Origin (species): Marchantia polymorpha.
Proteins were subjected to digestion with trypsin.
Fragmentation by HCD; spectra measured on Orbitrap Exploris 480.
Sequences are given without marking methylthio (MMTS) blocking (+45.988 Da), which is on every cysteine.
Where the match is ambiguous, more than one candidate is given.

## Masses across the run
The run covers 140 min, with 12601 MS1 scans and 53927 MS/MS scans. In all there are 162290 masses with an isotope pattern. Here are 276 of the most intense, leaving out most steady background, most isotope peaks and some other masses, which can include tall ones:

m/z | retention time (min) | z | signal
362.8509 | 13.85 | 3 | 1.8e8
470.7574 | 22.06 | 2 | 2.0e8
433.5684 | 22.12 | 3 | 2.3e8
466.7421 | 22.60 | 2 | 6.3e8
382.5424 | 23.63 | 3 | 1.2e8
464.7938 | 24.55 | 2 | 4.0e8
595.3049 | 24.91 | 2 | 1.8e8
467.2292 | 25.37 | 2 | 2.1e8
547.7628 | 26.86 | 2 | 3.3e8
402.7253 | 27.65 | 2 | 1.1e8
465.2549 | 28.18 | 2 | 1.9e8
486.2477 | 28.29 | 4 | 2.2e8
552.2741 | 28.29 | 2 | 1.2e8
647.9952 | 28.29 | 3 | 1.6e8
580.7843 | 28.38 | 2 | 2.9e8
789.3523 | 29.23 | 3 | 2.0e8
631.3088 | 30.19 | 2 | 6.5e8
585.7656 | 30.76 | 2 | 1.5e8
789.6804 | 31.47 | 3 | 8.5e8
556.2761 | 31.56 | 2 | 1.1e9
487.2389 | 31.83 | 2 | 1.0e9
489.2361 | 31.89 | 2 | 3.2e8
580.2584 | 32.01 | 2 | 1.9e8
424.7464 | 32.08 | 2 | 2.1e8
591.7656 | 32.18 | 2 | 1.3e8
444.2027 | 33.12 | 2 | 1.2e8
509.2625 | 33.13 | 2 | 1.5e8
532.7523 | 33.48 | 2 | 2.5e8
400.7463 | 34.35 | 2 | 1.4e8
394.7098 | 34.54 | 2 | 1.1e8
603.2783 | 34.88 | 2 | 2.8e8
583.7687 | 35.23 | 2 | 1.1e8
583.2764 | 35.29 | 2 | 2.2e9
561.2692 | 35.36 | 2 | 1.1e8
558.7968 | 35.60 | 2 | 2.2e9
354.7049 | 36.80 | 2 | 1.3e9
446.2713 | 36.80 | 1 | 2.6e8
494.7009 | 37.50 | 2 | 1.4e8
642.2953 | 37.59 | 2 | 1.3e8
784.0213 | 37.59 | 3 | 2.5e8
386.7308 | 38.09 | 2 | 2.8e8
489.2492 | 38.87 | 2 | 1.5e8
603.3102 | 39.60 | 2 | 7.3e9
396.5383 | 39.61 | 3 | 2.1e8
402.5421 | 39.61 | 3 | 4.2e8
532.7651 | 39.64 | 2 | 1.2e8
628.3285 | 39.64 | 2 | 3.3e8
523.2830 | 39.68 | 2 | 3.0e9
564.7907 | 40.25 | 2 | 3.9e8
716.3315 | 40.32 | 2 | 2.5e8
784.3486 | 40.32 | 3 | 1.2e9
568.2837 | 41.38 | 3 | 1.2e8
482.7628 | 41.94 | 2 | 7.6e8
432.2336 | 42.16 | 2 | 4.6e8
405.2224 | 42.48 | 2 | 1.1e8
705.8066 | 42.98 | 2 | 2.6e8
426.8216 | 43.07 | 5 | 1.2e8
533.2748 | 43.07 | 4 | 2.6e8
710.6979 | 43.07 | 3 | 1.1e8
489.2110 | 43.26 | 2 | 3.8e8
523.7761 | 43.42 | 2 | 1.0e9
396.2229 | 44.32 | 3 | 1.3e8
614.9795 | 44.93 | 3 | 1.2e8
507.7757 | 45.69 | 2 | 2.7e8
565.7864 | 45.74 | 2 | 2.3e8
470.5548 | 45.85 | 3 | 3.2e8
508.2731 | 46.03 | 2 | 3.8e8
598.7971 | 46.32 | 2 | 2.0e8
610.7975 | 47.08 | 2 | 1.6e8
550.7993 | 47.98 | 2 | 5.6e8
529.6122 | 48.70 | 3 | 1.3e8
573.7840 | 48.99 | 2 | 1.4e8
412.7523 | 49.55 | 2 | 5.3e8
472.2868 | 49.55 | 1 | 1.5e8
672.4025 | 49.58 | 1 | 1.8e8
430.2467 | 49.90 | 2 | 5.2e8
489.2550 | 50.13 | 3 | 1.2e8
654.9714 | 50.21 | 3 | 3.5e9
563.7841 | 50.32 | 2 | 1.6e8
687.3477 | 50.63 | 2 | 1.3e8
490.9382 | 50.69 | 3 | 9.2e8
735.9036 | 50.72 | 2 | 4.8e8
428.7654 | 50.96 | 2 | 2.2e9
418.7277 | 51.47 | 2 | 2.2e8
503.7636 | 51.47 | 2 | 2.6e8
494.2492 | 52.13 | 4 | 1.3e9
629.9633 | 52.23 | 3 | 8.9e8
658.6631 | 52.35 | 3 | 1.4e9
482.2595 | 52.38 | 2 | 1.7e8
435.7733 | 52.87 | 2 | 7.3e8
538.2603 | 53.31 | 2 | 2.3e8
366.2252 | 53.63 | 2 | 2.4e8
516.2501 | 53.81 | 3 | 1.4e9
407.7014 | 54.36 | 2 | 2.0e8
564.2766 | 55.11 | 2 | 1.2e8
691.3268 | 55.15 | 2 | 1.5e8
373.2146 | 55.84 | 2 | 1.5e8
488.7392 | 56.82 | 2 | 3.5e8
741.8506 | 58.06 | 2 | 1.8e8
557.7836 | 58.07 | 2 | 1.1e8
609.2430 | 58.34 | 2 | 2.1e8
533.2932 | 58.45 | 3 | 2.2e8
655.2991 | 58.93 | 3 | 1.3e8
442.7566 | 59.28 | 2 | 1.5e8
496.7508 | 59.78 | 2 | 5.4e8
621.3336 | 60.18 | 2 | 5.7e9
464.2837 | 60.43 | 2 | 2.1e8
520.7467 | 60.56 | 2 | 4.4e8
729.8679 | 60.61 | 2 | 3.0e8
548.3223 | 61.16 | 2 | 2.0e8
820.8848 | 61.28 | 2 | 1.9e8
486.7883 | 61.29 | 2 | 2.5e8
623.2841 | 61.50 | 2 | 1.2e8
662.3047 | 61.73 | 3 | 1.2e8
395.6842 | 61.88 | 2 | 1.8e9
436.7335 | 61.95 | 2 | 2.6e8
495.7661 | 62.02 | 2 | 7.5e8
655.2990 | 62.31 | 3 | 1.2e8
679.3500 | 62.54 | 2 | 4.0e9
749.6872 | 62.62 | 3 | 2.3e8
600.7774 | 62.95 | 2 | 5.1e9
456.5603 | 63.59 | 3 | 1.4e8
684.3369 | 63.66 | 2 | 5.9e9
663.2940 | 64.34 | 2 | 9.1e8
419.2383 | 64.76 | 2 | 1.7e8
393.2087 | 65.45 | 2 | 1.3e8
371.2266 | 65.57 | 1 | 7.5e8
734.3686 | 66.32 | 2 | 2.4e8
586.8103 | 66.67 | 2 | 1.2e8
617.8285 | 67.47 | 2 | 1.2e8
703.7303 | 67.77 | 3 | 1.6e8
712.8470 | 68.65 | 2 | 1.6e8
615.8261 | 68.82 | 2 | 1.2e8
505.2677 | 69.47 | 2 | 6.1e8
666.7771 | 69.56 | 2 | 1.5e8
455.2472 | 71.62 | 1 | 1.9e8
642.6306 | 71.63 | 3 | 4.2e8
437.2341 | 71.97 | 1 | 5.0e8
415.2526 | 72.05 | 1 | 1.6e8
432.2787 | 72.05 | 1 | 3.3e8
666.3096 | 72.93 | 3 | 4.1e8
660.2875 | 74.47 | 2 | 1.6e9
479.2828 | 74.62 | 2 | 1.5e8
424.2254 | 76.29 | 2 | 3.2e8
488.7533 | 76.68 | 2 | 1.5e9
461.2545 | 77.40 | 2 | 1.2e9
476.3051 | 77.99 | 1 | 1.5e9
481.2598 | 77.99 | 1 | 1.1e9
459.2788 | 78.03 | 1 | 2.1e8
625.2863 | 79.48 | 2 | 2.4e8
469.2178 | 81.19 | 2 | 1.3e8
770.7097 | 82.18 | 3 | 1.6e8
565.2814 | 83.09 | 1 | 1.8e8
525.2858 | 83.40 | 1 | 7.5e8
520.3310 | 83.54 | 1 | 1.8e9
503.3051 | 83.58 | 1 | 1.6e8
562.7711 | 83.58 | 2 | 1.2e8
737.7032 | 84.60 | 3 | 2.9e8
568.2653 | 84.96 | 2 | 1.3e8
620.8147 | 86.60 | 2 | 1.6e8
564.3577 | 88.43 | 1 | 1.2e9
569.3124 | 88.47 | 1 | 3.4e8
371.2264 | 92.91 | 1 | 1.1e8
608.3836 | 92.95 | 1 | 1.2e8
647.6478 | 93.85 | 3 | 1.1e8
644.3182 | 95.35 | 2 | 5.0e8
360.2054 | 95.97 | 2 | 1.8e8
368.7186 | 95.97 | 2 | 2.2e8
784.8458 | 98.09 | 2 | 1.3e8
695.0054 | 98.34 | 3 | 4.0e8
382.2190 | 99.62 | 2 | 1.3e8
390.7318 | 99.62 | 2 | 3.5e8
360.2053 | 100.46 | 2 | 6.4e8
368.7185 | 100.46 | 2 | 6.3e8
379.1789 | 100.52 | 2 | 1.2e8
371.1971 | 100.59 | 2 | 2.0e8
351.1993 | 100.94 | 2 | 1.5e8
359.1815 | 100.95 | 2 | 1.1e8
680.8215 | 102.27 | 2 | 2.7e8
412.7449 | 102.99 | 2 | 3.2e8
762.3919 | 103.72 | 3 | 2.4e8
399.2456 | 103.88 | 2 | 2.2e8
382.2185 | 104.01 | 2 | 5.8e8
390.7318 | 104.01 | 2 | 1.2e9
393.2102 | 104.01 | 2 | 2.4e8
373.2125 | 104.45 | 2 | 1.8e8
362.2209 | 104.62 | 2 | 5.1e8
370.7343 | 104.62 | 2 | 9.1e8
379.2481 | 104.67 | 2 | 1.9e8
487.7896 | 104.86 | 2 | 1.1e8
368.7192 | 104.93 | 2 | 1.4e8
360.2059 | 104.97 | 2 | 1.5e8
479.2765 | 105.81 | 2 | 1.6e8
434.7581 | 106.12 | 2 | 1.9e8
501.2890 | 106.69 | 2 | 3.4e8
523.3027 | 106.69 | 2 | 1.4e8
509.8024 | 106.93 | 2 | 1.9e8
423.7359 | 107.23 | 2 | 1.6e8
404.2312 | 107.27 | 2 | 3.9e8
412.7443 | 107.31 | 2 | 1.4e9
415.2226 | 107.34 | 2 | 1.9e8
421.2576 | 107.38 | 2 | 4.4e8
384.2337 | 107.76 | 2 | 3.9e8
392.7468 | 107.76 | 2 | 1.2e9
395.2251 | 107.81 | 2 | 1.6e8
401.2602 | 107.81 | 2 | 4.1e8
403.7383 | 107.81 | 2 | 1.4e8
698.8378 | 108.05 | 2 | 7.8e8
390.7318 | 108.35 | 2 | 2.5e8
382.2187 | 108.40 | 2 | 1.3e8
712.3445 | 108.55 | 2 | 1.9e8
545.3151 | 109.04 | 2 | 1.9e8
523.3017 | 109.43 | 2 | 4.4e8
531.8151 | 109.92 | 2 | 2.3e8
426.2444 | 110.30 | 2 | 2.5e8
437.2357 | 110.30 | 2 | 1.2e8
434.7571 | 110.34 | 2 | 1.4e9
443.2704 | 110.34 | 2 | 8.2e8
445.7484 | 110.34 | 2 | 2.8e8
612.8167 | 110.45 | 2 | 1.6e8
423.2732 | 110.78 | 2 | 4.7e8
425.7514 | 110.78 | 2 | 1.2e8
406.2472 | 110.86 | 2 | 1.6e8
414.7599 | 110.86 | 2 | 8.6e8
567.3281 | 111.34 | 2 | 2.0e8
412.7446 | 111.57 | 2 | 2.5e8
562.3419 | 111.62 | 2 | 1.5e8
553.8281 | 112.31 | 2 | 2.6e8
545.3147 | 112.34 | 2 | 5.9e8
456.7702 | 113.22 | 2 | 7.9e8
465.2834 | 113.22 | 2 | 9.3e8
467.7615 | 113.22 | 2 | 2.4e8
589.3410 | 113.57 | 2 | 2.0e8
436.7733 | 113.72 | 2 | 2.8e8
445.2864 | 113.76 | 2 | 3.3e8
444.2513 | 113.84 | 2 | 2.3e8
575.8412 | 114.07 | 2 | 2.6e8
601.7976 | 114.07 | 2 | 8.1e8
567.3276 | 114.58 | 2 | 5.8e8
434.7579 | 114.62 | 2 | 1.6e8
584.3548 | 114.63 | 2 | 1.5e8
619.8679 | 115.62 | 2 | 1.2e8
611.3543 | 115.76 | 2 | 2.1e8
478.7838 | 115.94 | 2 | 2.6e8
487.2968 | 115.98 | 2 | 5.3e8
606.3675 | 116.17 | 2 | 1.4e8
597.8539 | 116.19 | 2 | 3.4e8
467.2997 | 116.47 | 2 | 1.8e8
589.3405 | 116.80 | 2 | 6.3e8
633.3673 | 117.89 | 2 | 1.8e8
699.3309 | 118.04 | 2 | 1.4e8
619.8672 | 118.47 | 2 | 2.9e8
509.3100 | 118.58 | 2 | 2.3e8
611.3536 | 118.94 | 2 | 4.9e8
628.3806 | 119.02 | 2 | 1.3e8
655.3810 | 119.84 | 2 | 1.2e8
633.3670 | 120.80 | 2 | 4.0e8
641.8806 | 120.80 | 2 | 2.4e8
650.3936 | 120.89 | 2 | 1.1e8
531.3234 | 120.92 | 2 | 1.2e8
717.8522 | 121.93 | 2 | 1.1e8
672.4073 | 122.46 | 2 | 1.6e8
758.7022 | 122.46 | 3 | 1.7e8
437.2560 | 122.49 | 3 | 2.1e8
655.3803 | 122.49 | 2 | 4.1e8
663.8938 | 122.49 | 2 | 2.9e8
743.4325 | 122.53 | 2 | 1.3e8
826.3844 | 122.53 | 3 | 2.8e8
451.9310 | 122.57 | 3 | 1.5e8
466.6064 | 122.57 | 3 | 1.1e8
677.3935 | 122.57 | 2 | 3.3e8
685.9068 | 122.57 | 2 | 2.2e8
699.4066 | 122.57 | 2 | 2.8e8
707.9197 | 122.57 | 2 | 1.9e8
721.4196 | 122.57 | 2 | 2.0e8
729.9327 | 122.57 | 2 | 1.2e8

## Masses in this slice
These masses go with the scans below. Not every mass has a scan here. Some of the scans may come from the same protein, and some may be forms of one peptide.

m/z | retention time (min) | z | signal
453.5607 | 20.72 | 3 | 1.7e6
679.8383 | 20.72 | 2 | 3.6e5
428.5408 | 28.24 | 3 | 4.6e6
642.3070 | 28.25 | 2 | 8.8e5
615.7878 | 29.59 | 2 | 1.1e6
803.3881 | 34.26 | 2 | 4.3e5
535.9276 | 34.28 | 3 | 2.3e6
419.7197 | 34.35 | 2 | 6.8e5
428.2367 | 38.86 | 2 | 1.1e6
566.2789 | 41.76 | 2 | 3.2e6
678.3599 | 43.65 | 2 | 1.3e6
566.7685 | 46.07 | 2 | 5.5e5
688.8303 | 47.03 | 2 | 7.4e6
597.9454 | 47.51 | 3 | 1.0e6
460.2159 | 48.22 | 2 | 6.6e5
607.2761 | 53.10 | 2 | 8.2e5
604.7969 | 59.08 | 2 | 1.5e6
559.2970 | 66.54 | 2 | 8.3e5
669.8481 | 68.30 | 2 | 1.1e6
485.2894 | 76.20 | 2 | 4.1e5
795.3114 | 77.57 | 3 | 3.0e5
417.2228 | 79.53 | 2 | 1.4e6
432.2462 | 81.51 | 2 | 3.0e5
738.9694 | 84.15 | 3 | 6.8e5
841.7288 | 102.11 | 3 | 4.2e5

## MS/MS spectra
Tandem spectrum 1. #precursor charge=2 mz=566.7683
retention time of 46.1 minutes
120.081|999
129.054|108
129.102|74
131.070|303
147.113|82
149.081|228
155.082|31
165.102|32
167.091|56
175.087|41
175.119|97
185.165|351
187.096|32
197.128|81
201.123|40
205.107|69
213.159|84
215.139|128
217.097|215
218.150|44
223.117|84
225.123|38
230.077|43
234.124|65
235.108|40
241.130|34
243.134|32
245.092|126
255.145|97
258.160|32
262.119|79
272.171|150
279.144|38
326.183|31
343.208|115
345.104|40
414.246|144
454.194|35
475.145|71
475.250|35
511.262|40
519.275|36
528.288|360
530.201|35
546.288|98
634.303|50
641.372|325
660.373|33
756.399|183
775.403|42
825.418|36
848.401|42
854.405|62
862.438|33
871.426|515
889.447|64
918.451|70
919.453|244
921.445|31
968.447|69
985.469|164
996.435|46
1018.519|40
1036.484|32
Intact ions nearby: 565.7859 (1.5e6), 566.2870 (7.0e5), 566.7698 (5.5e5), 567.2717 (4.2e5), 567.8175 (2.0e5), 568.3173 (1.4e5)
Proposed sequence: FNN[+0.9840]DINAAPR
Estimated probability: 0.90
Ion assignments:
120.081	F immonium
871.426	y8
528.288	y5
641.372	y6
756.399	y7
985.469	y9
272.171	y2
414.246	y4
245.092	b2-NH3
343.208	y3
255.145	y2-NH3
175.119	y1
262.119	b2
475.145	b4-NH3
968.447	y9-NH3
234.124	a2
854.405	y8-NH3
230.077	internal NN[+0.9840]
345.104	internal NN[+0.9840]D
511.262	y5-NH3
326.183	y3-NH3

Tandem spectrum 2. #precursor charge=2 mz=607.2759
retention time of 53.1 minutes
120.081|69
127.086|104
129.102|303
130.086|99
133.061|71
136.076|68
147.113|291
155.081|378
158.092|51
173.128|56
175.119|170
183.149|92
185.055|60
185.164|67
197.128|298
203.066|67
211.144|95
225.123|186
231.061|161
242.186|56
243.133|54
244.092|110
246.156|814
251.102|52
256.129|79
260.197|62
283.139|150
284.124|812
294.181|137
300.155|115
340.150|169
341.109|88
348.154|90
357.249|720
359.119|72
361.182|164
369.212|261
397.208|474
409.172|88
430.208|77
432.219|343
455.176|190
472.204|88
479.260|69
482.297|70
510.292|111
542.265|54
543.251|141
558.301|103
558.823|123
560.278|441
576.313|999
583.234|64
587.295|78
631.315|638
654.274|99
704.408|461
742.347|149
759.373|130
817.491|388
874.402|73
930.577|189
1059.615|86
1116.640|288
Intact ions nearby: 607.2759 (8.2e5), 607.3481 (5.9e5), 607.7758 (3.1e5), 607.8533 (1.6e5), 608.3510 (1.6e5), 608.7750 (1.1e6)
Proposed sequence: [-17.0265]-QLDDQAQADAR
Estimated probability: 0.99
Ion assignments:
246.156	y2
631.315	y6
560.278	y5
432.219	y4
197.128	a2
455.176	b4
225.123	b2
175.119	y1
340.150	b3
361.182	y3
742.347	y7-NH3
543.251	y5-NH3
759.373	y7
654.274	b6
472.204	internal LDDQ
874.402	y8
359.119	internal DDQ
583.234	b5
542.265	y5-H2O
158.092	y1-NH3

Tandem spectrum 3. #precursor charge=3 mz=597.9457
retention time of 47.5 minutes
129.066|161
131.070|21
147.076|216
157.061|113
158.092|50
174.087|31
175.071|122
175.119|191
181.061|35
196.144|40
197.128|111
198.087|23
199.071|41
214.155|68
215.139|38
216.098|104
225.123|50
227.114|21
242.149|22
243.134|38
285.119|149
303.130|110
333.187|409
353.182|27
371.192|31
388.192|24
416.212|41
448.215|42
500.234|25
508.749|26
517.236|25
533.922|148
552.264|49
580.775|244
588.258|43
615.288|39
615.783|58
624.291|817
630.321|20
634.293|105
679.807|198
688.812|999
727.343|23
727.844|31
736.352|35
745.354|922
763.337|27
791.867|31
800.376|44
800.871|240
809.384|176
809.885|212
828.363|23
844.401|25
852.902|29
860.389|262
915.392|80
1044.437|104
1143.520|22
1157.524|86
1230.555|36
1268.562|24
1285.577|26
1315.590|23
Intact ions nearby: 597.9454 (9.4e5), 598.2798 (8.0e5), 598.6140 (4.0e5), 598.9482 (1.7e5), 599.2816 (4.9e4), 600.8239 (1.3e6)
Proposed sequence: SSQLESGSRPEWDSAR
Estimated probability: 0.99
Ion assignments:
688.812	y12++
745.354	y13++
624.291	y11++
333.187	y3
860.389	y7
580.775	y10++
800.871	y14-NH3++
147.076	a2
809.885	y14++ 13C
679.807	y12-H2O++
175.119	y1
809.384	y14++
285.119	b3-H2O
175.071	b2
157.061	b2-H2O
303.130	b3
634.293	y5
216.098	y4-NH3++
214.155	internal QL-CO
615.783	y11-NH3++
225.123	internal LE-H2O
158.092	y1-NH3
552.264	y9++
800.376	y14-H2O++
448.215	y4
416.212	b4
615.288	y11-H2O++
215.139	internal LE-CO
243.134	internal LE
1230.555	y11-NH3
736.352	y13-H2O++
371.192	internal QLE
852.902	y15++
353.182	internal QLE-H2O
763.337	y6
508.749	y8++
500.234	y8-NH3++
388.192	internal SGSR
1143.520	y10-NH3
242.149	internal QL

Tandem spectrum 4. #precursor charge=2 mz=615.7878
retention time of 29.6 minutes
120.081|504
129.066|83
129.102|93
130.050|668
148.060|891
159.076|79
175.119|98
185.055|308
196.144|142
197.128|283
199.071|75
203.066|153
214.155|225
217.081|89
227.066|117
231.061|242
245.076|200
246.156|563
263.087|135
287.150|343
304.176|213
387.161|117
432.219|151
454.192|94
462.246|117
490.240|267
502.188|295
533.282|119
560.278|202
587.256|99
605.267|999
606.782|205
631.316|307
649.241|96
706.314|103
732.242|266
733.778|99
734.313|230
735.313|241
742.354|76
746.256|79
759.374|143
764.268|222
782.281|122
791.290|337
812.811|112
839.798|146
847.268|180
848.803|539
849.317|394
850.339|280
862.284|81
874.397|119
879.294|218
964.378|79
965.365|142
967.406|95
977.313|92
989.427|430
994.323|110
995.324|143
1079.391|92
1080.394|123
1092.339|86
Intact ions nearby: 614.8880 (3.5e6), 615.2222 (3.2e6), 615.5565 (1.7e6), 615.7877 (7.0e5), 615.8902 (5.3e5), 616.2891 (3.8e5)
Against scan 2, the neutral mass is about 17.02 Da heavier. Recurring here: scan 2's y1, y2, y4, y5, y6, y7 and y8.
Proposed sequence: QLDDQAQADAR
Estimated probability: 0.99
Ion assignments:
246.156	y2
989.427	y9
631.316	y6
214.155	a2
606.782	parent-H2O++
560.278	y5
432.219	y4
759.374	y7
874.397	y8
175.119	y1
967.406	b9-H2O
454.192	b4-H2O
742.354	y7-NH3
Looks chimeric with: FRGEDEDDDDRDDDE, charge 3, m/z 614.89; its peaks: y1 148.060, y2 263.087, b2 304.176, b4 490.240, b5 605.267, y5 649.241, b6 734.313, y6 764.268, y7 879.294, y8 994.323, b9 1079.391

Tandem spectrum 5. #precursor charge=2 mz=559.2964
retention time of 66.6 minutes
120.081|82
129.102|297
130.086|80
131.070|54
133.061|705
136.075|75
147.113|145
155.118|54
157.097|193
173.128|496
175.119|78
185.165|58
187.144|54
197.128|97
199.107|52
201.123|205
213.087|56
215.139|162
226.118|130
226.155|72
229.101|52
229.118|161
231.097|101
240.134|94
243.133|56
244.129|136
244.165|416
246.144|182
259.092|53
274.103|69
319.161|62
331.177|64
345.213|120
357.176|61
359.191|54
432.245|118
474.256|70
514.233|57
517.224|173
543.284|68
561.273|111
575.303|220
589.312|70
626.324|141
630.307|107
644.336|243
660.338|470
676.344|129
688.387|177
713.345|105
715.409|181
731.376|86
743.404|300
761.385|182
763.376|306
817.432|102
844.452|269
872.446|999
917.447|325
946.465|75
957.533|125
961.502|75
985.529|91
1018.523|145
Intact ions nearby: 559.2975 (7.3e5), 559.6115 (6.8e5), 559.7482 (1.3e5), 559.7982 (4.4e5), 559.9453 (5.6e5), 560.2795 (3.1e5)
Proposed sequence: VGSLTPMLGDK
Estimated probability: 0.99
Ion assignments:
660.338	y6
129.102	a2
157.097	b2
761.385	y7
147.113	y1
1018.523	y10
244.129	b3
226.118	b3-H2O
432.245	y4
130.086	y1-NH3
961.502	y9
319.161	y3
Looks chimeric with: DKSADLTEELTETPK, charge 3, m/z 559.61; its peaks: y2 244.165, y3 345.213, y4 474.256, b5 517.224, y5 575.303, b6 630.307, y6 688.387, y7 817.432

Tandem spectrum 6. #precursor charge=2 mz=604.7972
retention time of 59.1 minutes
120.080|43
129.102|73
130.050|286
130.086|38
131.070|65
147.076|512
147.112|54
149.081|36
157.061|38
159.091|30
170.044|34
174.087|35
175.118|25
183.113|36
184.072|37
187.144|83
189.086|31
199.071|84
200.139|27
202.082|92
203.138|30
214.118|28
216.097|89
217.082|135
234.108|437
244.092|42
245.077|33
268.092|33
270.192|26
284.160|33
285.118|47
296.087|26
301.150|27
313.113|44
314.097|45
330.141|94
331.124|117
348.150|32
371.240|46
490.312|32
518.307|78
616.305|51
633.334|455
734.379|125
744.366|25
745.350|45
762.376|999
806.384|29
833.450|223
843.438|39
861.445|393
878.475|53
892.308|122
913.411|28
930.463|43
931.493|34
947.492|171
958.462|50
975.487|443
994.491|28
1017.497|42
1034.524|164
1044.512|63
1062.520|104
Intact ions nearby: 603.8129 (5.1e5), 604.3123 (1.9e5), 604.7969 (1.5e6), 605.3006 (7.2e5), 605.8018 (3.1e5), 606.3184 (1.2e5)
Proposed sequence: RLTFDEVNSQ
Estimated probability: 0.99
Ion assignments:
762.376	b6
147.076	y1
633.334	b5
975.487	b8
234.108	y2
861.445	b7
130.050	y1-NH3
833.450	a7
947.492	a8
1034.524	a9
217.082	y2-NH3
734.379	a6
331.124	y3-NH3
1062.520	b9
330.141	y3-H2O
202.082	internal NS
216.097	y2-H2O
518.307	b4
1044.512	b9-H2O
616.305	b5-NH3
958.462	b8-NH3
371.240	b3
745.350	b6-NH3
120.080	F immonium
843.438	b7-H2O
184.072	internal NS-H2O
174.087	internal NS-CO
245.077	internal DE
348.150	y3
490.312	a4
214.118	internal VN
301.150	internal VNS
270.192	b2
744.366	b6-H2O

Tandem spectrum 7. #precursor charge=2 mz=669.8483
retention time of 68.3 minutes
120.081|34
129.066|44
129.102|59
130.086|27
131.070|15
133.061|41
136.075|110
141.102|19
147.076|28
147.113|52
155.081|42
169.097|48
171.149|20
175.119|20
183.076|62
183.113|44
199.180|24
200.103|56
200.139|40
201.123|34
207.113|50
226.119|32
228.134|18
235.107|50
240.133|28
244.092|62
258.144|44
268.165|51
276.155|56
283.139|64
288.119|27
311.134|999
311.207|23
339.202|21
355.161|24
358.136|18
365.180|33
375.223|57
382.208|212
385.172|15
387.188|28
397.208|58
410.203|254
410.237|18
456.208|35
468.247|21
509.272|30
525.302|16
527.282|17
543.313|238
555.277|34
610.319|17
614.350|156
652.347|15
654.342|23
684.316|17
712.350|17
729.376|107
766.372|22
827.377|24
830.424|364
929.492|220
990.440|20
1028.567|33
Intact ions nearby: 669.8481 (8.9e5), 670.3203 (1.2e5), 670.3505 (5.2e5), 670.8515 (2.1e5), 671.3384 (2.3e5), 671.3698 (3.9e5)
Proposed sequence: [-17.0265]-QAQVVTDAPAVEK
Estimated probability: 0.99
Ion assignments:
311.134	b3
830.424	y8
410.203	b4
543.313	y5
929.492	y9
382.208	a4
614.350	y6
729.376	y7
283.139	a3
183.076	b2
129.102	y1-H2O
397.208	internal PAVE
375.223	y3
276.155	y2
200.103	internal AQ
147.113	y1
268.165	internal PAV
169.097	internal AP
258.144	y2-H2O
183.113	internal VT-H2O
155.081	a2
200.139	internal QV-CO
201.123	internal VT
1028.567	y10
509.272	b5
240.133	internal APA
387.188	internal VTDA
130.086	y1-NH3
288.119	internal TDA
355.161	internal DAPA
339.202	internal APAV
141.102	internal AP-CO
228.134	internal QV
610.319	b6
712.350	y7-NH3
525.302	y5-H2O
385.172	internal TDAP

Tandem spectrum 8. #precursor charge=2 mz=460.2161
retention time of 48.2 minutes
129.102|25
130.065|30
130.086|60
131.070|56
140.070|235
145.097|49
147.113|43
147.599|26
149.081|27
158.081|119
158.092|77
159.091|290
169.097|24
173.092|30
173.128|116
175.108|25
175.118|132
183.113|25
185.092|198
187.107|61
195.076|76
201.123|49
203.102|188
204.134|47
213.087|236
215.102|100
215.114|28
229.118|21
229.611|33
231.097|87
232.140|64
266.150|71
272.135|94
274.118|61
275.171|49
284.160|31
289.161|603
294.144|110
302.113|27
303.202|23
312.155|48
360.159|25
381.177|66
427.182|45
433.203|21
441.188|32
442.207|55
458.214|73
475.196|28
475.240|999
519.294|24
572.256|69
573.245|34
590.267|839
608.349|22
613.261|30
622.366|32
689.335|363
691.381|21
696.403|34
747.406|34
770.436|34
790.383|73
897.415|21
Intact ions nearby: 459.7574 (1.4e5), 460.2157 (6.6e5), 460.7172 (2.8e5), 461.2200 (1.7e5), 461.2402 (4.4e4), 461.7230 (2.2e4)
Proposed sequence: ETVDWGGR
Estimated probability: 0.99
Ion assignments:
475.240	y4
590.267	y5
289.161	y3
689.335	y6
159.091	W immonium
213.087	b2-H2O
203.102	a2
175.118	y1
173.128	internal TV-CO
215.102	internal VD
272.135	y3-NH3
231.097	b2
158.092	y1-NH3
458.214	y4-NH3
790.383	y7
572.256	y5-H2O
232.140	y2
274.118	internal DW-CO
187.107	internal VD-CO
201.123	internal TV
312.155	b3-H2O
427.182	b4-H2O
573.245	y5-NH3
229.611	y4-NH3++
613.261	b5-H2O
215.114	y2-NH3
302.113	internal DW
183.113	internal TV-H2O

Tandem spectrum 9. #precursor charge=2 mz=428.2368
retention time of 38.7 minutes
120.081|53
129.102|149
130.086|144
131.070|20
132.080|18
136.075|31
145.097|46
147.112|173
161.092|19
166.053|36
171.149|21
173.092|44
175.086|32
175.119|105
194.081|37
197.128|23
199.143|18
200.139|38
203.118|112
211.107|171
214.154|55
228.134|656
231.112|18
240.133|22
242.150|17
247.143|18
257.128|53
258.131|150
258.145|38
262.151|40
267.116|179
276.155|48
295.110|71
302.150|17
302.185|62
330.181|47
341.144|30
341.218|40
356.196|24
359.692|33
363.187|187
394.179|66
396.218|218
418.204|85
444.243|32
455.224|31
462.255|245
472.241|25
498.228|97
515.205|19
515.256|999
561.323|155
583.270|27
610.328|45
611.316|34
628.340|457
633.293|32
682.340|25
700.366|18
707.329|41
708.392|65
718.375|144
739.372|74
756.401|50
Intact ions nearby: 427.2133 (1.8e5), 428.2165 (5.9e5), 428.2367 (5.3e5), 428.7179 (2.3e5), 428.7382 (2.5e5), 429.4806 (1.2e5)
Proposed sequence: VQLPGGER
Estimated probability: 0.99
Ion assignments:
515.256	y5
228.134	b2
628.340	y6
211.107	b2-NH3
258.131	y5++
175.119	y1
498.228	y5-NH3
418.204	y4
739.372	y7-NH3
214.154	internal QL-CO
756.401	y7
610.328	y6-H2O
341.218	b3
200.139	a2
611.316	y6-NH3
341.144	internal PGGE
242.150	internal QL

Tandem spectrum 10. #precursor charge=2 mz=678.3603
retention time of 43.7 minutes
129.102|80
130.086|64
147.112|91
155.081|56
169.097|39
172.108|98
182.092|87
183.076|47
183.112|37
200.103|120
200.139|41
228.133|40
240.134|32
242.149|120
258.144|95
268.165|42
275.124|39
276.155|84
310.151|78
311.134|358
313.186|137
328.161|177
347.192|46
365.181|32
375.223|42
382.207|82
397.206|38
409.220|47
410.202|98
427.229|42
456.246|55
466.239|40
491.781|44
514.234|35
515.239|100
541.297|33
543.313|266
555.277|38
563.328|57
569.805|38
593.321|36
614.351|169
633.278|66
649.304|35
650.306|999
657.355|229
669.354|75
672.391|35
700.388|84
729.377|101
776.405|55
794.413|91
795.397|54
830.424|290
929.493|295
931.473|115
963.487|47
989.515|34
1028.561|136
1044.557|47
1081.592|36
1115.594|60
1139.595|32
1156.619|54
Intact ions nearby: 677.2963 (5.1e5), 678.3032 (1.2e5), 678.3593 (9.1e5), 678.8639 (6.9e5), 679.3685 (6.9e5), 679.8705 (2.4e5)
Relative to scan 7, this peptide measures about 17.02 Da heavier. The peaks in common include scan 7's y2, y3, y5, y6, y7, y8, y9 and y10. Shifted by that mass: scan 7's b2 to 200.103, b3 to 328.161, b4 to 427.229.
Proposed sequence: QAQVVTDAPAVEK
Estimated probability: 0.99
Ion assignments:
311.134	b3-NH3
929.493	y9
830.424	y8
543.313	y5
328.161	b3
614.351	y6
1028.561	y10
200.103	b2
729.377	y7
172.108	a2
410.202	b4-NH3
258.144	y2-H2O
147.112	y1
182.092	b2-H2O
276.155	y2
129.102	y1-H2O
310.151	b3-H2O
669.354	parent-H2O++
130.086	y1-NH3
456.246	y9-H2O++
795.397	b8-H2O
1156.619	y11
963.487	b10-H2O
183.076	b2-NH3
409.220	b4-H2O
268.165	internal PAV
427.229	b4
375.223	y3
200.139	internal QV-CO
228.133	internal QV
169.097	internal AP
569.805	y11-H2O++
397.206	internal PAVE
240.134	internal APA
1139.595	y11-NH3

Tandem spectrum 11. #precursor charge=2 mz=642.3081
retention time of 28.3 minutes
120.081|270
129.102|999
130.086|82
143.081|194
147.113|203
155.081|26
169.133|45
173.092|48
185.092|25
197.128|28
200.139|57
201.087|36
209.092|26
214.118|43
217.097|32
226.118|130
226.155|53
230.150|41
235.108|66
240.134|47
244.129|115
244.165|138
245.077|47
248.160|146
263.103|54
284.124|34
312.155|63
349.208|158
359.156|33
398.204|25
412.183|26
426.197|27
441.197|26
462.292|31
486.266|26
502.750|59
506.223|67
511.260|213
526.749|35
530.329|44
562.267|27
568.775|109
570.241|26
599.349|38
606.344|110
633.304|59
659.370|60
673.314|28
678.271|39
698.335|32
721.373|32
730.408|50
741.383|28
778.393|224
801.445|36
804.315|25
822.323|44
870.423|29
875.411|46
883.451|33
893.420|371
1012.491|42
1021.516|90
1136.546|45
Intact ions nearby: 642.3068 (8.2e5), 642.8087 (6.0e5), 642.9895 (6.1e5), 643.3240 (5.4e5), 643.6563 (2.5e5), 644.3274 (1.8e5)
Proposed sequence: FDKDGDGSITTK
Estimated probability: 0.99
Ion assignments:
129.102	y1-H2O
893.420	y9
120.081	F immonium
778.393	y8
511.260	y10++
147.113	y1
349.208	y3
248.160	y2
244.129	internal DK
606.344	y6
568.775	y11++
1021.516	y10
130.086	y1-NH3
506.223	b4
235.108	a2
502.750	y10-NH3++
633.304	parent-H2O++
263.103	b2
875.411	y9-H2O
1136.546	y11
822.323	b8
230.150	y2-H2O
678.271	b6
359.156	internal DKD
721.373	y7
462.292	y4
804.315	b8-H2O

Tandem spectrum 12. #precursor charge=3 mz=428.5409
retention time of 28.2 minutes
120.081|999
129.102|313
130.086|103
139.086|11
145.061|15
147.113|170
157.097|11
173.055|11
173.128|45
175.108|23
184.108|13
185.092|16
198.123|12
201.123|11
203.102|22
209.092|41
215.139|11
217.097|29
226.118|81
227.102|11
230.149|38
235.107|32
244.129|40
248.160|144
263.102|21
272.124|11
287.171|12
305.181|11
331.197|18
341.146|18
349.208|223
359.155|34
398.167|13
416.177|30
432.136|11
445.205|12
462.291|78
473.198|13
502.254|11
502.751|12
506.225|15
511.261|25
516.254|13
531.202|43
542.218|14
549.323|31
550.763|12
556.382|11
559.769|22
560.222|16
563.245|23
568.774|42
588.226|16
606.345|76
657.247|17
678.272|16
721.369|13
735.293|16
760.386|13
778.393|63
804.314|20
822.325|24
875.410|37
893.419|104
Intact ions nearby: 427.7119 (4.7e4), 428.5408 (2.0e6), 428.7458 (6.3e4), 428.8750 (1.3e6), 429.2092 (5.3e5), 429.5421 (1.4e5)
Same neutral mass as scan 11, at another charge and at about the same time. The peaks in common include scan 11's y3, y4, y6, y7, y8, y9, y10++ and y11++.
Proposed sequence: FDKDGDGSITTK
Estimated probability: 0.99
Ion assignments:
120.081	F immonium
129.102	y1-H2O
349.208	y3
147.113	y1
248.160	y2
893.419	y9
130.086	y1-NH3
462.291	y4
606.345	y6
778.393	y8
173.128	internal SI-CO
568.774	y11++
244.129	internal DK
230.149	y2-H2O
875.410	y9-H2O
359.155	internal DKD
235.107	a2
549.323	y5
416.177	internal DKDG
511.261	y10++
822.325	b8
175.108	y3++
563.245	b5
559.769	y11-H2O++
203.102	internal TT
263.102	b2
804.314	b8-H2O
331.197	y3-H2O
185.092	internal TT-H2O
735.293	b7
678.272	b6
145.061	internal GS
506.225	b4
760.386	y8-H2O
721.369	y7
502.751	y10-NH3++
201.123	internal SI
173.055	internal DG
502.254	y10-H2O++
215.139	internal IT

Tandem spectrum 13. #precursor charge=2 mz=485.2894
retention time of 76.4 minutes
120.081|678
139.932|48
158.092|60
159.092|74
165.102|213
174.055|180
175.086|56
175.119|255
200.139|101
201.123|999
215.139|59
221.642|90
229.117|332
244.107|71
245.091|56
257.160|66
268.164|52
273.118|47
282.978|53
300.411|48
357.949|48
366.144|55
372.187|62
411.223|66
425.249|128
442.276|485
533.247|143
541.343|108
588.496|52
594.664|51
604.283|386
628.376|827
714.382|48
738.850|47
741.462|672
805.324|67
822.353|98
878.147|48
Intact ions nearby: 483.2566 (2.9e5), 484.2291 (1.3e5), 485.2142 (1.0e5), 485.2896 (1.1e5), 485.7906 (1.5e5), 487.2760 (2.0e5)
Proposed sequence: DIISVPAVR
Estimated probability: 0.99
Ion assignments:
201.123	a2
628.376	y6
741.462	y7
442.276	y4
229.117	b2
175.119	y1
425.249	y4-NH3
541.343	y5
221.642	y4++
257.160	y2-NH3
411.223	b4-H2O
158.092	y1-NH3
268.164	internal VPA

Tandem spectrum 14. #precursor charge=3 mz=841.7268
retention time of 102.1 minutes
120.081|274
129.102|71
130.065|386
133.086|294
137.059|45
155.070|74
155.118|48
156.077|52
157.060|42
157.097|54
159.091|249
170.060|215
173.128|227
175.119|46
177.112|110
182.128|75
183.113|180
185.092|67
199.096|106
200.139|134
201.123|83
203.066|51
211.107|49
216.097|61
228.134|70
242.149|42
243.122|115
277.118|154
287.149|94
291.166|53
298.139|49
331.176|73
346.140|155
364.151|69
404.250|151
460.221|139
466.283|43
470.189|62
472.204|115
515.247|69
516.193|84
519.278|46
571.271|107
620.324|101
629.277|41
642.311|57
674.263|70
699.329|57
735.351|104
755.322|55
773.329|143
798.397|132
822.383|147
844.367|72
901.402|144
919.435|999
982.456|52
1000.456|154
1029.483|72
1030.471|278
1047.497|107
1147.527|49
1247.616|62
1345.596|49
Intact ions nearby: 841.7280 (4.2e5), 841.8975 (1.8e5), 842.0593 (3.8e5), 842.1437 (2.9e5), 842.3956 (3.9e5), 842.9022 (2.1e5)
Proposed sequence: SDPSTGEVAGVFESIQPSDTDLGSK
Estimated probability: 0.99
Ion assignments:
919.435	y9
1030.471	y10-NH3
120.081	F immonium
173.128	internal SI-CO
183.113	internal SI-H2O
346.140	internal FES-H2O
277.118	internal FE
1000.456	b11
404.250	y4
822.383	y8
773.329	b8
460.221	y9++
472.204	internal PSTGE
571.271	internal PSTGEV
1047.497	y10
735.351	y7
620.324	y6
516.193	internal PSDTD
201.123	internal SI
1029.483	y10-H2O
844.367	b9
129.102	y1-H2O
674.263	b7
228.134	internal VAG
364.151	internal FES
515.247	y10-H2O++
185.092	internal PS
470.189	b5-H2O
1247.616	y12
755.322	b8-H2O
157.097	internal GV
291.166	y3
203.066	b2
1147.527	b12
1345.596	b14-H2O
519.278	y5
242.149	internal IQ
629.277	internal PSDTDL

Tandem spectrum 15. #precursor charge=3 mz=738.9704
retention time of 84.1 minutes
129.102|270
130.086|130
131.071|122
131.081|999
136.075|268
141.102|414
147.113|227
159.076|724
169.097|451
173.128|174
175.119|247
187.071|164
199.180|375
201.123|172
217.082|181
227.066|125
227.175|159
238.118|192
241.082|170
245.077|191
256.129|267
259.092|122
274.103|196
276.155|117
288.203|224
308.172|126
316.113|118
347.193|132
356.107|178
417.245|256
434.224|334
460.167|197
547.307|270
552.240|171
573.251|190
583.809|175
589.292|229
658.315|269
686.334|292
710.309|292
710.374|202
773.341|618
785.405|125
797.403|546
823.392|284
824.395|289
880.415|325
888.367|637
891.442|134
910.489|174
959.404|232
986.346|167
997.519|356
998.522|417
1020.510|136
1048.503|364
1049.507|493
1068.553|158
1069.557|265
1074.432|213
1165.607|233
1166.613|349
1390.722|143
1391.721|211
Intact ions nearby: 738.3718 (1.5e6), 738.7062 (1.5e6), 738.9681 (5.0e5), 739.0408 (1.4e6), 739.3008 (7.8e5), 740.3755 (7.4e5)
Proposed sequence: ILSEQDVEEDADDS[+79.9663]GDELR
Estimated probability: 0.99
Ion assignments:
888.367	y8-H3PO4
773.341	y7-H3PO4
199.180	a2
686.334	b6
658.315	y6-H3PO4
417.245	y3
175.119	y1
959.404	y9-H3PO4
589.292	y5
288.203	y2
1074.432	y10-H3PO4
460.167	internal SEQD
986.346	y8
227.175	b2
785.405	b7
316.113	internal EDA

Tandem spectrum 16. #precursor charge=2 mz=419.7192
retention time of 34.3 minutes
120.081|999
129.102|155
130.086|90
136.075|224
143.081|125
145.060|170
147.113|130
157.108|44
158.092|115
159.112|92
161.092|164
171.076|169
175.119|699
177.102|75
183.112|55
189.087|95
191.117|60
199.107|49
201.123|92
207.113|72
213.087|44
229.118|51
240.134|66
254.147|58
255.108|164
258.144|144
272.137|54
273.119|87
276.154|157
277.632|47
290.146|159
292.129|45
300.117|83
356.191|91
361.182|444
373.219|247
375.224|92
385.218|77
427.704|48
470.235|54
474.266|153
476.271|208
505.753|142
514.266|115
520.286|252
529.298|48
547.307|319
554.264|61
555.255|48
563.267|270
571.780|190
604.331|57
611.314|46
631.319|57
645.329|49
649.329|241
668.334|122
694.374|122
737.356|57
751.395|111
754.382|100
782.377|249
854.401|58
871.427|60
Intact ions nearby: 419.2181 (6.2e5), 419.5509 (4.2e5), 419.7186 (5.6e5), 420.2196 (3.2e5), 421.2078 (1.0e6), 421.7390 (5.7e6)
Proposed sequence: SGFATVEK
Estimated probability: 0.99
Ion assignments:
120.081	F immonium
547.307	y5
476.271	y4
145.060	b2
276.154	y2
129.102	y1-H2O
258.144	y2-H2O
147.113	y1
694.374	y6
751.395	y7
375.224	y3
130.086	y1-NH3
529.298	y5-H2O
292.129	b3

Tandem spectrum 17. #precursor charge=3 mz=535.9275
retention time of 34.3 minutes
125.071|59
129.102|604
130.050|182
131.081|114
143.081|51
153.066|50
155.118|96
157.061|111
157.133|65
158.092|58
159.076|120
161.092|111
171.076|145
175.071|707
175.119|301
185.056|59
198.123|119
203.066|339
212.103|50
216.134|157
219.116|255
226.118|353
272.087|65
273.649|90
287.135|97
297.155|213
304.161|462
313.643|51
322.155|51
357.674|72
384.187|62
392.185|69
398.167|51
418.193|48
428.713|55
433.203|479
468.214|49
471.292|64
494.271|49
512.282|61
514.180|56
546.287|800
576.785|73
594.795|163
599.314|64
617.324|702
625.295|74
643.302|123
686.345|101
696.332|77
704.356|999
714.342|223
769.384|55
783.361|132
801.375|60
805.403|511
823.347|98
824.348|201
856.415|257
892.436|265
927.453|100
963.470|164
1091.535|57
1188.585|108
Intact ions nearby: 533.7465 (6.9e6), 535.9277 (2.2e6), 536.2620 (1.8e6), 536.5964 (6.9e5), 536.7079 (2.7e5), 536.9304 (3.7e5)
Proposed sequence: DSSKPQASTSALEER
Estimated probability: 0.99
Ion assignments:
704.356	y6
546.287	y4
175.071	a2
617.324	y5
805.403	y7
433.203	y3
304.161	y2
226.118	internal PQ
203.066	b2
175.119	y1
892.436	y8
714.342	b7
297.155	internal PQA
963.470	y9
594.795	y11++
216.134	internal SK
783.361	b8-H2O
643.302	b6
159.076	internal AS
198.123	internal PQ-CO
131.081	internal AS-CO
1188.585	y11
686.345	y6-H2O
287.135	y2-NH3
273.649	y4++
696.332	b7-H2O
625.295	b6-H2O
357.674	b7++
392.185	b8-H2O++
272.087	b3-H2O
599.314	y5-H2O
384.187	internal PQAS
801.375	b8
185.056	b2-H2O
158.092	y1-NH3
1091.535	y10
313.643	b6-NH3++
322.155	b6++
418.193	b4

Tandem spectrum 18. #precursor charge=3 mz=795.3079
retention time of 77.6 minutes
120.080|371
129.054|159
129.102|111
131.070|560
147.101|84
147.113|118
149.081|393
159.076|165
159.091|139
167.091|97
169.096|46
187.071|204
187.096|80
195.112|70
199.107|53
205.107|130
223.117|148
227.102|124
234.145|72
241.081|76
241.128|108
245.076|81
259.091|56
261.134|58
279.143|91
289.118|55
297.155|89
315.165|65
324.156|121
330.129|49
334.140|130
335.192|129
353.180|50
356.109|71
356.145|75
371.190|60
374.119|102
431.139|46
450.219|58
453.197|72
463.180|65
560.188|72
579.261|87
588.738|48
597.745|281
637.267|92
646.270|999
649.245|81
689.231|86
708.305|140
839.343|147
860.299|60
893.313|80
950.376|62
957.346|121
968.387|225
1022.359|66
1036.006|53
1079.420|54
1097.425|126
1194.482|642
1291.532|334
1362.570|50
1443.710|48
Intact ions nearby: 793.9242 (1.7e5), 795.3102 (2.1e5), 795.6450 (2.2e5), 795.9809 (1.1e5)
Proposed sequence: DAFGEEDEEAPPEEMEEDTSK
Estimated probability: 0.99
Ion assignments:
646.270	y11++
1194.482	y10
120.080	F immonium
1291.532	y11
597.745	y10++
968.387	y8
187.071	b2
159.076	a2
839.343	y7
708.305	y6
334.140	b3
335.192	y3
1097.425	y9
227.102	internal PE
324.156	internal PPE
147.113	y1
129.102	y1-H2O
374.119	internal EED
637.267	y11-H2O++
579.261	y5
245.076	internal ED
649.245	b6
893.313	b8
241.081	internal EE-H2O
356.145	internal PEE
234.145	y2
453.197	internal PPEE
356.109	internal EED-H2O
195.112	internal PP
1022.359	b9
463.180	internal FGEE
950.376	y8-H2O
450.219	y4
259.091	internal EE
1079.420	y9-H2O
199.107	internal PE-CO
1362.570	y12
330.129	internal EEA
588.738	y10-H2O++
431.139	internal GEED
169.096	internal AP

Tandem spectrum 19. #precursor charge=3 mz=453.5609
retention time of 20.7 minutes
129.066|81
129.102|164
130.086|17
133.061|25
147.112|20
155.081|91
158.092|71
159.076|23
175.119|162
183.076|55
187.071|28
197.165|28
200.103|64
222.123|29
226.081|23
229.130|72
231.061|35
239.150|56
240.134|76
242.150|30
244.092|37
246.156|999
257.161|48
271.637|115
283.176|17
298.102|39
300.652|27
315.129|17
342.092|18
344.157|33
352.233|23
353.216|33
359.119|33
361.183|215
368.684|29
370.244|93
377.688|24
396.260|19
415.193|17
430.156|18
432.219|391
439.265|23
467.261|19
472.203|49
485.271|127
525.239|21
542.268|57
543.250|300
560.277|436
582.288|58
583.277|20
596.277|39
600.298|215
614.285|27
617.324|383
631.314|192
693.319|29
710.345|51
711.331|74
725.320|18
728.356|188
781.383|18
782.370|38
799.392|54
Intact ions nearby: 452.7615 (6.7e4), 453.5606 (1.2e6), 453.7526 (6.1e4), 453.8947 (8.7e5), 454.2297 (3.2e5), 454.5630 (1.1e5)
Relative to scan 4, the neutral mass is about 128.10 Da heavier. The peaks in common include that scan's y1, y2, y4, y5 and y6.
Proposed sequence: KQLDDQAQADAR
Estimated probability: 0.99
Ion assignments:
246.156	y2
560.277	y5
432.219	y4
543.250	y5-NH3
361.183	y3
600.298	b5
631.314	y6
728.356	b6
175.119	y1
485.271	b4
271.637	y5-H2O++
370.244	b3
240.134	b2-NH3
711.331	b6-NH3
229.130	y2-NH3
158.092	y1-NH3
200.103	internal QA
582.288	b5-H2O
542.268	y5-H2O
239.150	b2-H2O
799.392	b7
710.345	b6-H2O
472.203	internal QLDD
257.161	b2
782.370	b7-NH3
244.092	internal DQ
231.061	internal DD
359.119	internal DDQ
344.157	y3-NH3
353.216	b3-NH3
242.150	internal QL
187.071	internal AD
614.285	y6-NH3
300.652	b5++
352.233	b3-H2O
159.076	internal AD-CO
583.277	b5-NH3
467.261	b4-H2O
430.156	internal DDQA
781.383	b7-H2O
315.129	internal DQA
415.193	y4-NH3

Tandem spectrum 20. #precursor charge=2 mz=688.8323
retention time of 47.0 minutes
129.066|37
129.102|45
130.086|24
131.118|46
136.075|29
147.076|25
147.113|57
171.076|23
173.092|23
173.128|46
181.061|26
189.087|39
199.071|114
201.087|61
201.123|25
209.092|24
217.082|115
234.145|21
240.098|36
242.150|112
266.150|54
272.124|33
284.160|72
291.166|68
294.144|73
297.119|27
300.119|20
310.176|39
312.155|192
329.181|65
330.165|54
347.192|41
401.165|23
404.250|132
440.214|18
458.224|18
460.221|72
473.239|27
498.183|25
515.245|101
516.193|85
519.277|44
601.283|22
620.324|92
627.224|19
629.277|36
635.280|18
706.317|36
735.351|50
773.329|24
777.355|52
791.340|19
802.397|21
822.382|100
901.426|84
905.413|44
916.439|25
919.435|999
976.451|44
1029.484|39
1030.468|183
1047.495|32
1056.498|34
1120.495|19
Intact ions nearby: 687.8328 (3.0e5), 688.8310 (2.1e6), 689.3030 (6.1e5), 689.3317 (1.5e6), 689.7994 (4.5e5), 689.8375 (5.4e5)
Against scan 14, this peptide measures about 1146.51 Da lighter. Shared peaks include that scan's y4, y5, y6, y7, y8, y9, y9++ and y10.
Proposed sequence: ESIQPSDTDLGSK
Estimated probability: 0.99
Ion assignments:
919.435	y9
312.155	b3-H2O
1030.468	y10-NH3
404.250	y4
217.082	b2
199.071	b2-H2O
242.150	internal IQ
515.245	y10-H2O++
822.382	y8
620.324	y6
516.193	internal PSDTD
901.426	y9-H2O
460.221	y9++
291.166	y3
329.181	internal SIQ
147.113	y1
330.165	b3
735.351	y7
173.128	internal SI-CO
129.102	y1-H2O
519.277	y5
1029.484	y10-H2O
189.087	a2
629.277	internal PSDTDL
1047.495	y10
201.123	internal SI
130.086	y1-NH3
401.165	internal PSDT
234.145	y2
300.119	internal PSD
458.224	b4
440.214	b4-H2O

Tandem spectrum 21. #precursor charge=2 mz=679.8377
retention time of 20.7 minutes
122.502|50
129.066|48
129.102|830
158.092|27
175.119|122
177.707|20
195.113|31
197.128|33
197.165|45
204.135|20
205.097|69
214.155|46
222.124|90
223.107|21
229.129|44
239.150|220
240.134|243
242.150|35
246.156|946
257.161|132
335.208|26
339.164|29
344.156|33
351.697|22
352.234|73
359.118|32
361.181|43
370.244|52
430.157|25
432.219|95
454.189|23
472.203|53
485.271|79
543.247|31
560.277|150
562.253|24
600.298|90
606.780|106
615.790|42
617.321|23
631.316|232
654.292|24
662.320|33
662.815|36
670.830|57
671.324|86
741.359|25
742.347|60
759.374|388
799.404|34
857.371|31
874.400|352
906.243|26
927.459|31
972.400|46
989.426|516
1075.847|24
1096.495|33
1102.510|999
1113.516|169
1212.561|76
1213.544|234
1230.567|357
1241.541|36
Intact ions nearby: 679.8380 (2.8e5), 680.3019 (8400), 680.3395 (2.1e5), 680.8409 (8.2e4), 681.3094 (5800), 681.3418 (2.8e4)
The same neutral mass as scan 19, at another charge and at about the same time. Shared peaks include scan 19's b4, b5, y1, y2, y3, y4, y5 and y6.
Proposed sequence: KQLDDQAQADAR
Estimated probability: 0.99
Ion assignments:
1102.510	y10
246.156	y2
989.426	y9
759.374	y7
1230.567	y11
874.400	y8
240.134	b2-NH3
1213.544	y11-NH3
631.316	y6
239.150	b2-H2O
1113.516	b10
560.277	y5
257.161	b2
175.119	y1
606.780	y11-H2O++
432.219	y4
600.298	b5
671.324	parent-NH3++
485.271	b4
1212.561	y11-H2O
352.234	b3-H2O
742.347	y7-NH3
670.830	parent-H2O++
472.203	internal QLDD
370.244	b3
214.155	internal QL-CO
972.400	y9-NH3
229.129	y2-NH3
361.181	y3
615.790	y11++
242.150	internal QL
344.156	y3-NH3
1096.495	b10-NH3
359.118	internal DDQ
543.247	y5-NH3
857.371	y8-NH3
927.459	b8
158.092	y1-NH3
430.157	internal DDQA
741.359	y7-H2O

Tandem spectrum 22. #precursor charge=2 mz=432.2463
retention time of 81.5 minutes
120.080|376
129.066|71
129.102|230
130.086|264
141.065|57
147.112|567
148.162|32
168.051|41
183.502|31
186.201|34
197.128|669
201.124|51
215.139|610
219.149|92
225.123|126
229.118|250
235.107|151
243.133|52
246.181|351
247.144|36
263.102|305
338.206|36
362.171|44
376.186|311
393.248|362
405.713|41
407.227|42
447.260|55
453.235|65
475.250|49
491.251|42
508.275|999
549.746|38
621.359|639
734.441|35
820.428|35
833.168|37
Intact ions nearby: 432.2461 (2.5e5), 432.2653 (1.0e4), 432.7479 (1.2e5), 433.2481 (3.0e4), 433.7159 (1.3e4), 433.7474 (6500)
Proposed sequence: ELIDFVK
Estimated probability: 0.99
Ion assignments:
508.275	y4
621.359	y5
215.139	a2
147.112	y1
120.080	F immonium
393.248	y3
246.181	y2
376.186	internal IDF
263.102	internal DF
130.086	y1-NH3
229.118	internal ID
129.102	y1-H2O
235.107	internal DF-CO
225.123	b2-H2O
219.149	internal FV-CO
453.235	b4-H2O
243.133	b2
201.124	internal ID-CO
362.171	internal DFV
491.251	y4-NH3
338.206	b3-H2O
247.144	internal FV
734.441	y6

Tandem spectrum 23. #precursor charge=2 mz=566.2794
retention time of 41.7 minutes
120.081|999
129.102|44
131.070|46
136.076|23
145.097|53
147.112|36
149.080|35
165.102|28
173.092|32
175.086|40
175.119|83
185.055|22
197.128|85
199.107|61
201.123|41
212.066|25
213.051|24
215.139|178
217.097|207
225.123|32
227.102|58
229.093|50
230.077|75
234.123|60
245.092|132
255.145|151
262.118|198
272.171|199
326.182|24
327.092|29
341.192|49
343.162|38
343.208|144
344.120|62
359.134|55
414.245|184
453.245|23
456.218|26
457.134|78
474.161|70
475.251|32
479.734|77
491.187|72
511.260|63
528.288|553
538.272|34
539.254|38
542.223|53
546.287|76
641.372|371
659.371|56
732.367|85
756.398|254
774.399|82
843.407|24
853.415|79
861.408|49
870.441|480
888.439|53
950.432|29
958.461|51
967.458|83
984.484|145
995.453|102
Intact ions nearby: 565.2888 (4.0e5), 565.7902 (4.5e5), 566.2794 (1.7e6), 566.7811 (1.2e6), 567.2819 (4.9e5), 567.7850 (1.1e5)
Relative to scan 1, the neutral mass is about 0.98 Da lighter. Recurring here: scan 1's b2, y1, y2, y3, y4, y5, y6 and y7. Shifted by that mass: scan 1's y8 to 870.441, y9 to 984.484.
Proposed sequence: FNNDINAAPR
Estimated probability: 0.99
Ion assignments:
120.081	F immonium
528.288	y5
870.441	y8
641.372	y6
756.398	y7
272.171	y2
262.118	b2
414.245	y4
255.145	y2-NH3
984.484	y9
343.208	y3
245.092	b2-NH3
175.119	y1
967.458	y9-NH3
853.415	y8-NH3
230.077	internal ND
491.187	b4
474.161	b4-NH3
511.260	y5-NH3
344.120	internal NND
234.123	a2
359.134	b3-NH3
229.093	internal NN
343.162	internal NDI
326.182	y3-NH3

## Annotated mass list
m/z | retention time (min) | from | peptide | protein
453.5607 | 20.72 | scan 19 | KQLDDQAQADAR | SART-1 family protein DOT2 (A0A176VUA6)
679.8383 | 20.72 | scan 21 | KQLDDQAQADAR | SART-1 family protein DOT2 (A0A176VUA6)
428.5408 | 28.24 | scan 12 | FDKDGDGSITTK | EF-hand domain-containing protein (A0AAF6AK43)
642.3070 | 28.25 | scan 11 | FDKDGDGSITTK | EF-hand domain-containing protein (A0AAF6AK43)
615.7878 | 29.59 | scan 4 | QLDDQAQADAR | SART-1 family protein DOT2 (A0A176VUA6)
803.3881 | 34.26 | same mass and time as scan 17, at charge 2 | DSSKPQASTSALEER | SART-1 family protein DOT2 (A0A176VUA6)
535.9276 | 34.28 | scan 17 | DSSKPQASTSALEER | SART-1 family protein DOT2 (A0A176VUA6)
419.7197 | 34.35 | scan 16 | SGFATVEK | SART-1 family protein DOT2 (A0A176VUA6)
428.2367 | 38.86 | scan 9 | VQLPGGER | 33 kDa subunit of oxygen evolving system of photosystem II (A0A176WD99)
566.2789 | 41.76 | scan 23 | FNNDINAAPR | SART-1 family protein DOT2 (A0A176VUA6)
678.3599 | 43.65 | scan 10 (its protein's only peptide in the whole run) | QAQVVTDAPAVEK | Smr domain-containing protein (A0AAF6BYE4) (rests on one peptide)
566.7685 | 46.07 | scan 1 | FNN[+0.9840]DINAAPR | SART-1 family protein DOT2 (A0A176VUA6)
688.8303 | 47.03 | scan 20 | ESIQPSDTDLGSK | 33 kDa subunit of oxygen evolving system of photosystem II (A0A176WD99)
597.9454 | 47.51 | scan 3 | SSQLESGSRPEWDSAR | Zinc finger CCCH domain-containing protein 19 (A0AAF6B7U4)
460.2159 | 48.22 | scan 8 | ETVDWGGR | SART-1 family protein DOT2 (A0A176VUA6)
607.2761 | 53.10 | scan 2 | [-17.0265]-QLDDQAQADAR | SART-1 family protein DOT2 (A0A176VUA6)
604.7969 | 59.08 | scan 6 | RLTFDEVNSQ | 33 kDa subunit of oxygen evolving system of photosystem II (A0A176WD99)
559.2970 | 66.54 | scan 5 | VGSLTPMLGDK | SART-1 family protein DOT2 (A0A176VUA6)
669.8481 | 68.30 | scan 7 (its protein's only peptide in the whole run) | [-17.0265]-QAQVVTDAPAVEK | Smr domain-containing protein (A0AAF6BYE4) (rests on one peptide)
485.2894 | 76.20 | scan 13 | DIISVPAVR | Zinc finger CCCH domain-containing protein 19 (A0AAF6B7U4)
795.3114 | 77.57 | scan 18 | DAFGEEDEEAPPEEMEEDTSK | SART-1 family protein DOT2 (A0A176VUA6)
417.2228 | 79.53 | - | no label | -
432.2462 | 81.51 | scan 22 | ELIDFVK | Zinc finger CCCH domain-containing protein 19 (A0AAF6B7U4)
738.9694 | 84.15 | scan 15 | ILSEQDVEEDADDS[+79.9663]GDELR | SART-1 family protein DOT2 (A0A176VUA6)
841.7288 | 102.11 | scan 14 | SDPSTGEVAGVFESIQPSDTDLGSK | 33 kDa subunit of oxygen evolving system of photosystem II (A0A176WD99)

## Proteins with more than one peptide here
- Scans 1, 2, 4, 5, 8, 15, 16, 17, 18, 19, 21 and 23: 9 peptides of SART-1 family protein DOT2 (AXG93_4776s1070, A0A176VUA6). These scans cover residues 279-293, 349-367, 445-454, 566-577, 701-721, 777-784, 901-908 and 922-932 of its 962 residues.
- Scans 3, 13 and 22: 3 peptides of Zinc finger CCCH domain-containing protein 19 (Mp_4g08690, A0AAF6B7U4). These scans cover residues 768-774, 1142-1157 and 1460-1468 of its 1620 residues.
- Scans 6, 9, 14 and 20: 4 peptides of 33 kDa subunit of oxygen evolving system of photosystem II (AXG93_4295s1910, A0A176WD99). These scans cover residues 88-97, 198-205 and 289-313 of its 329 residues.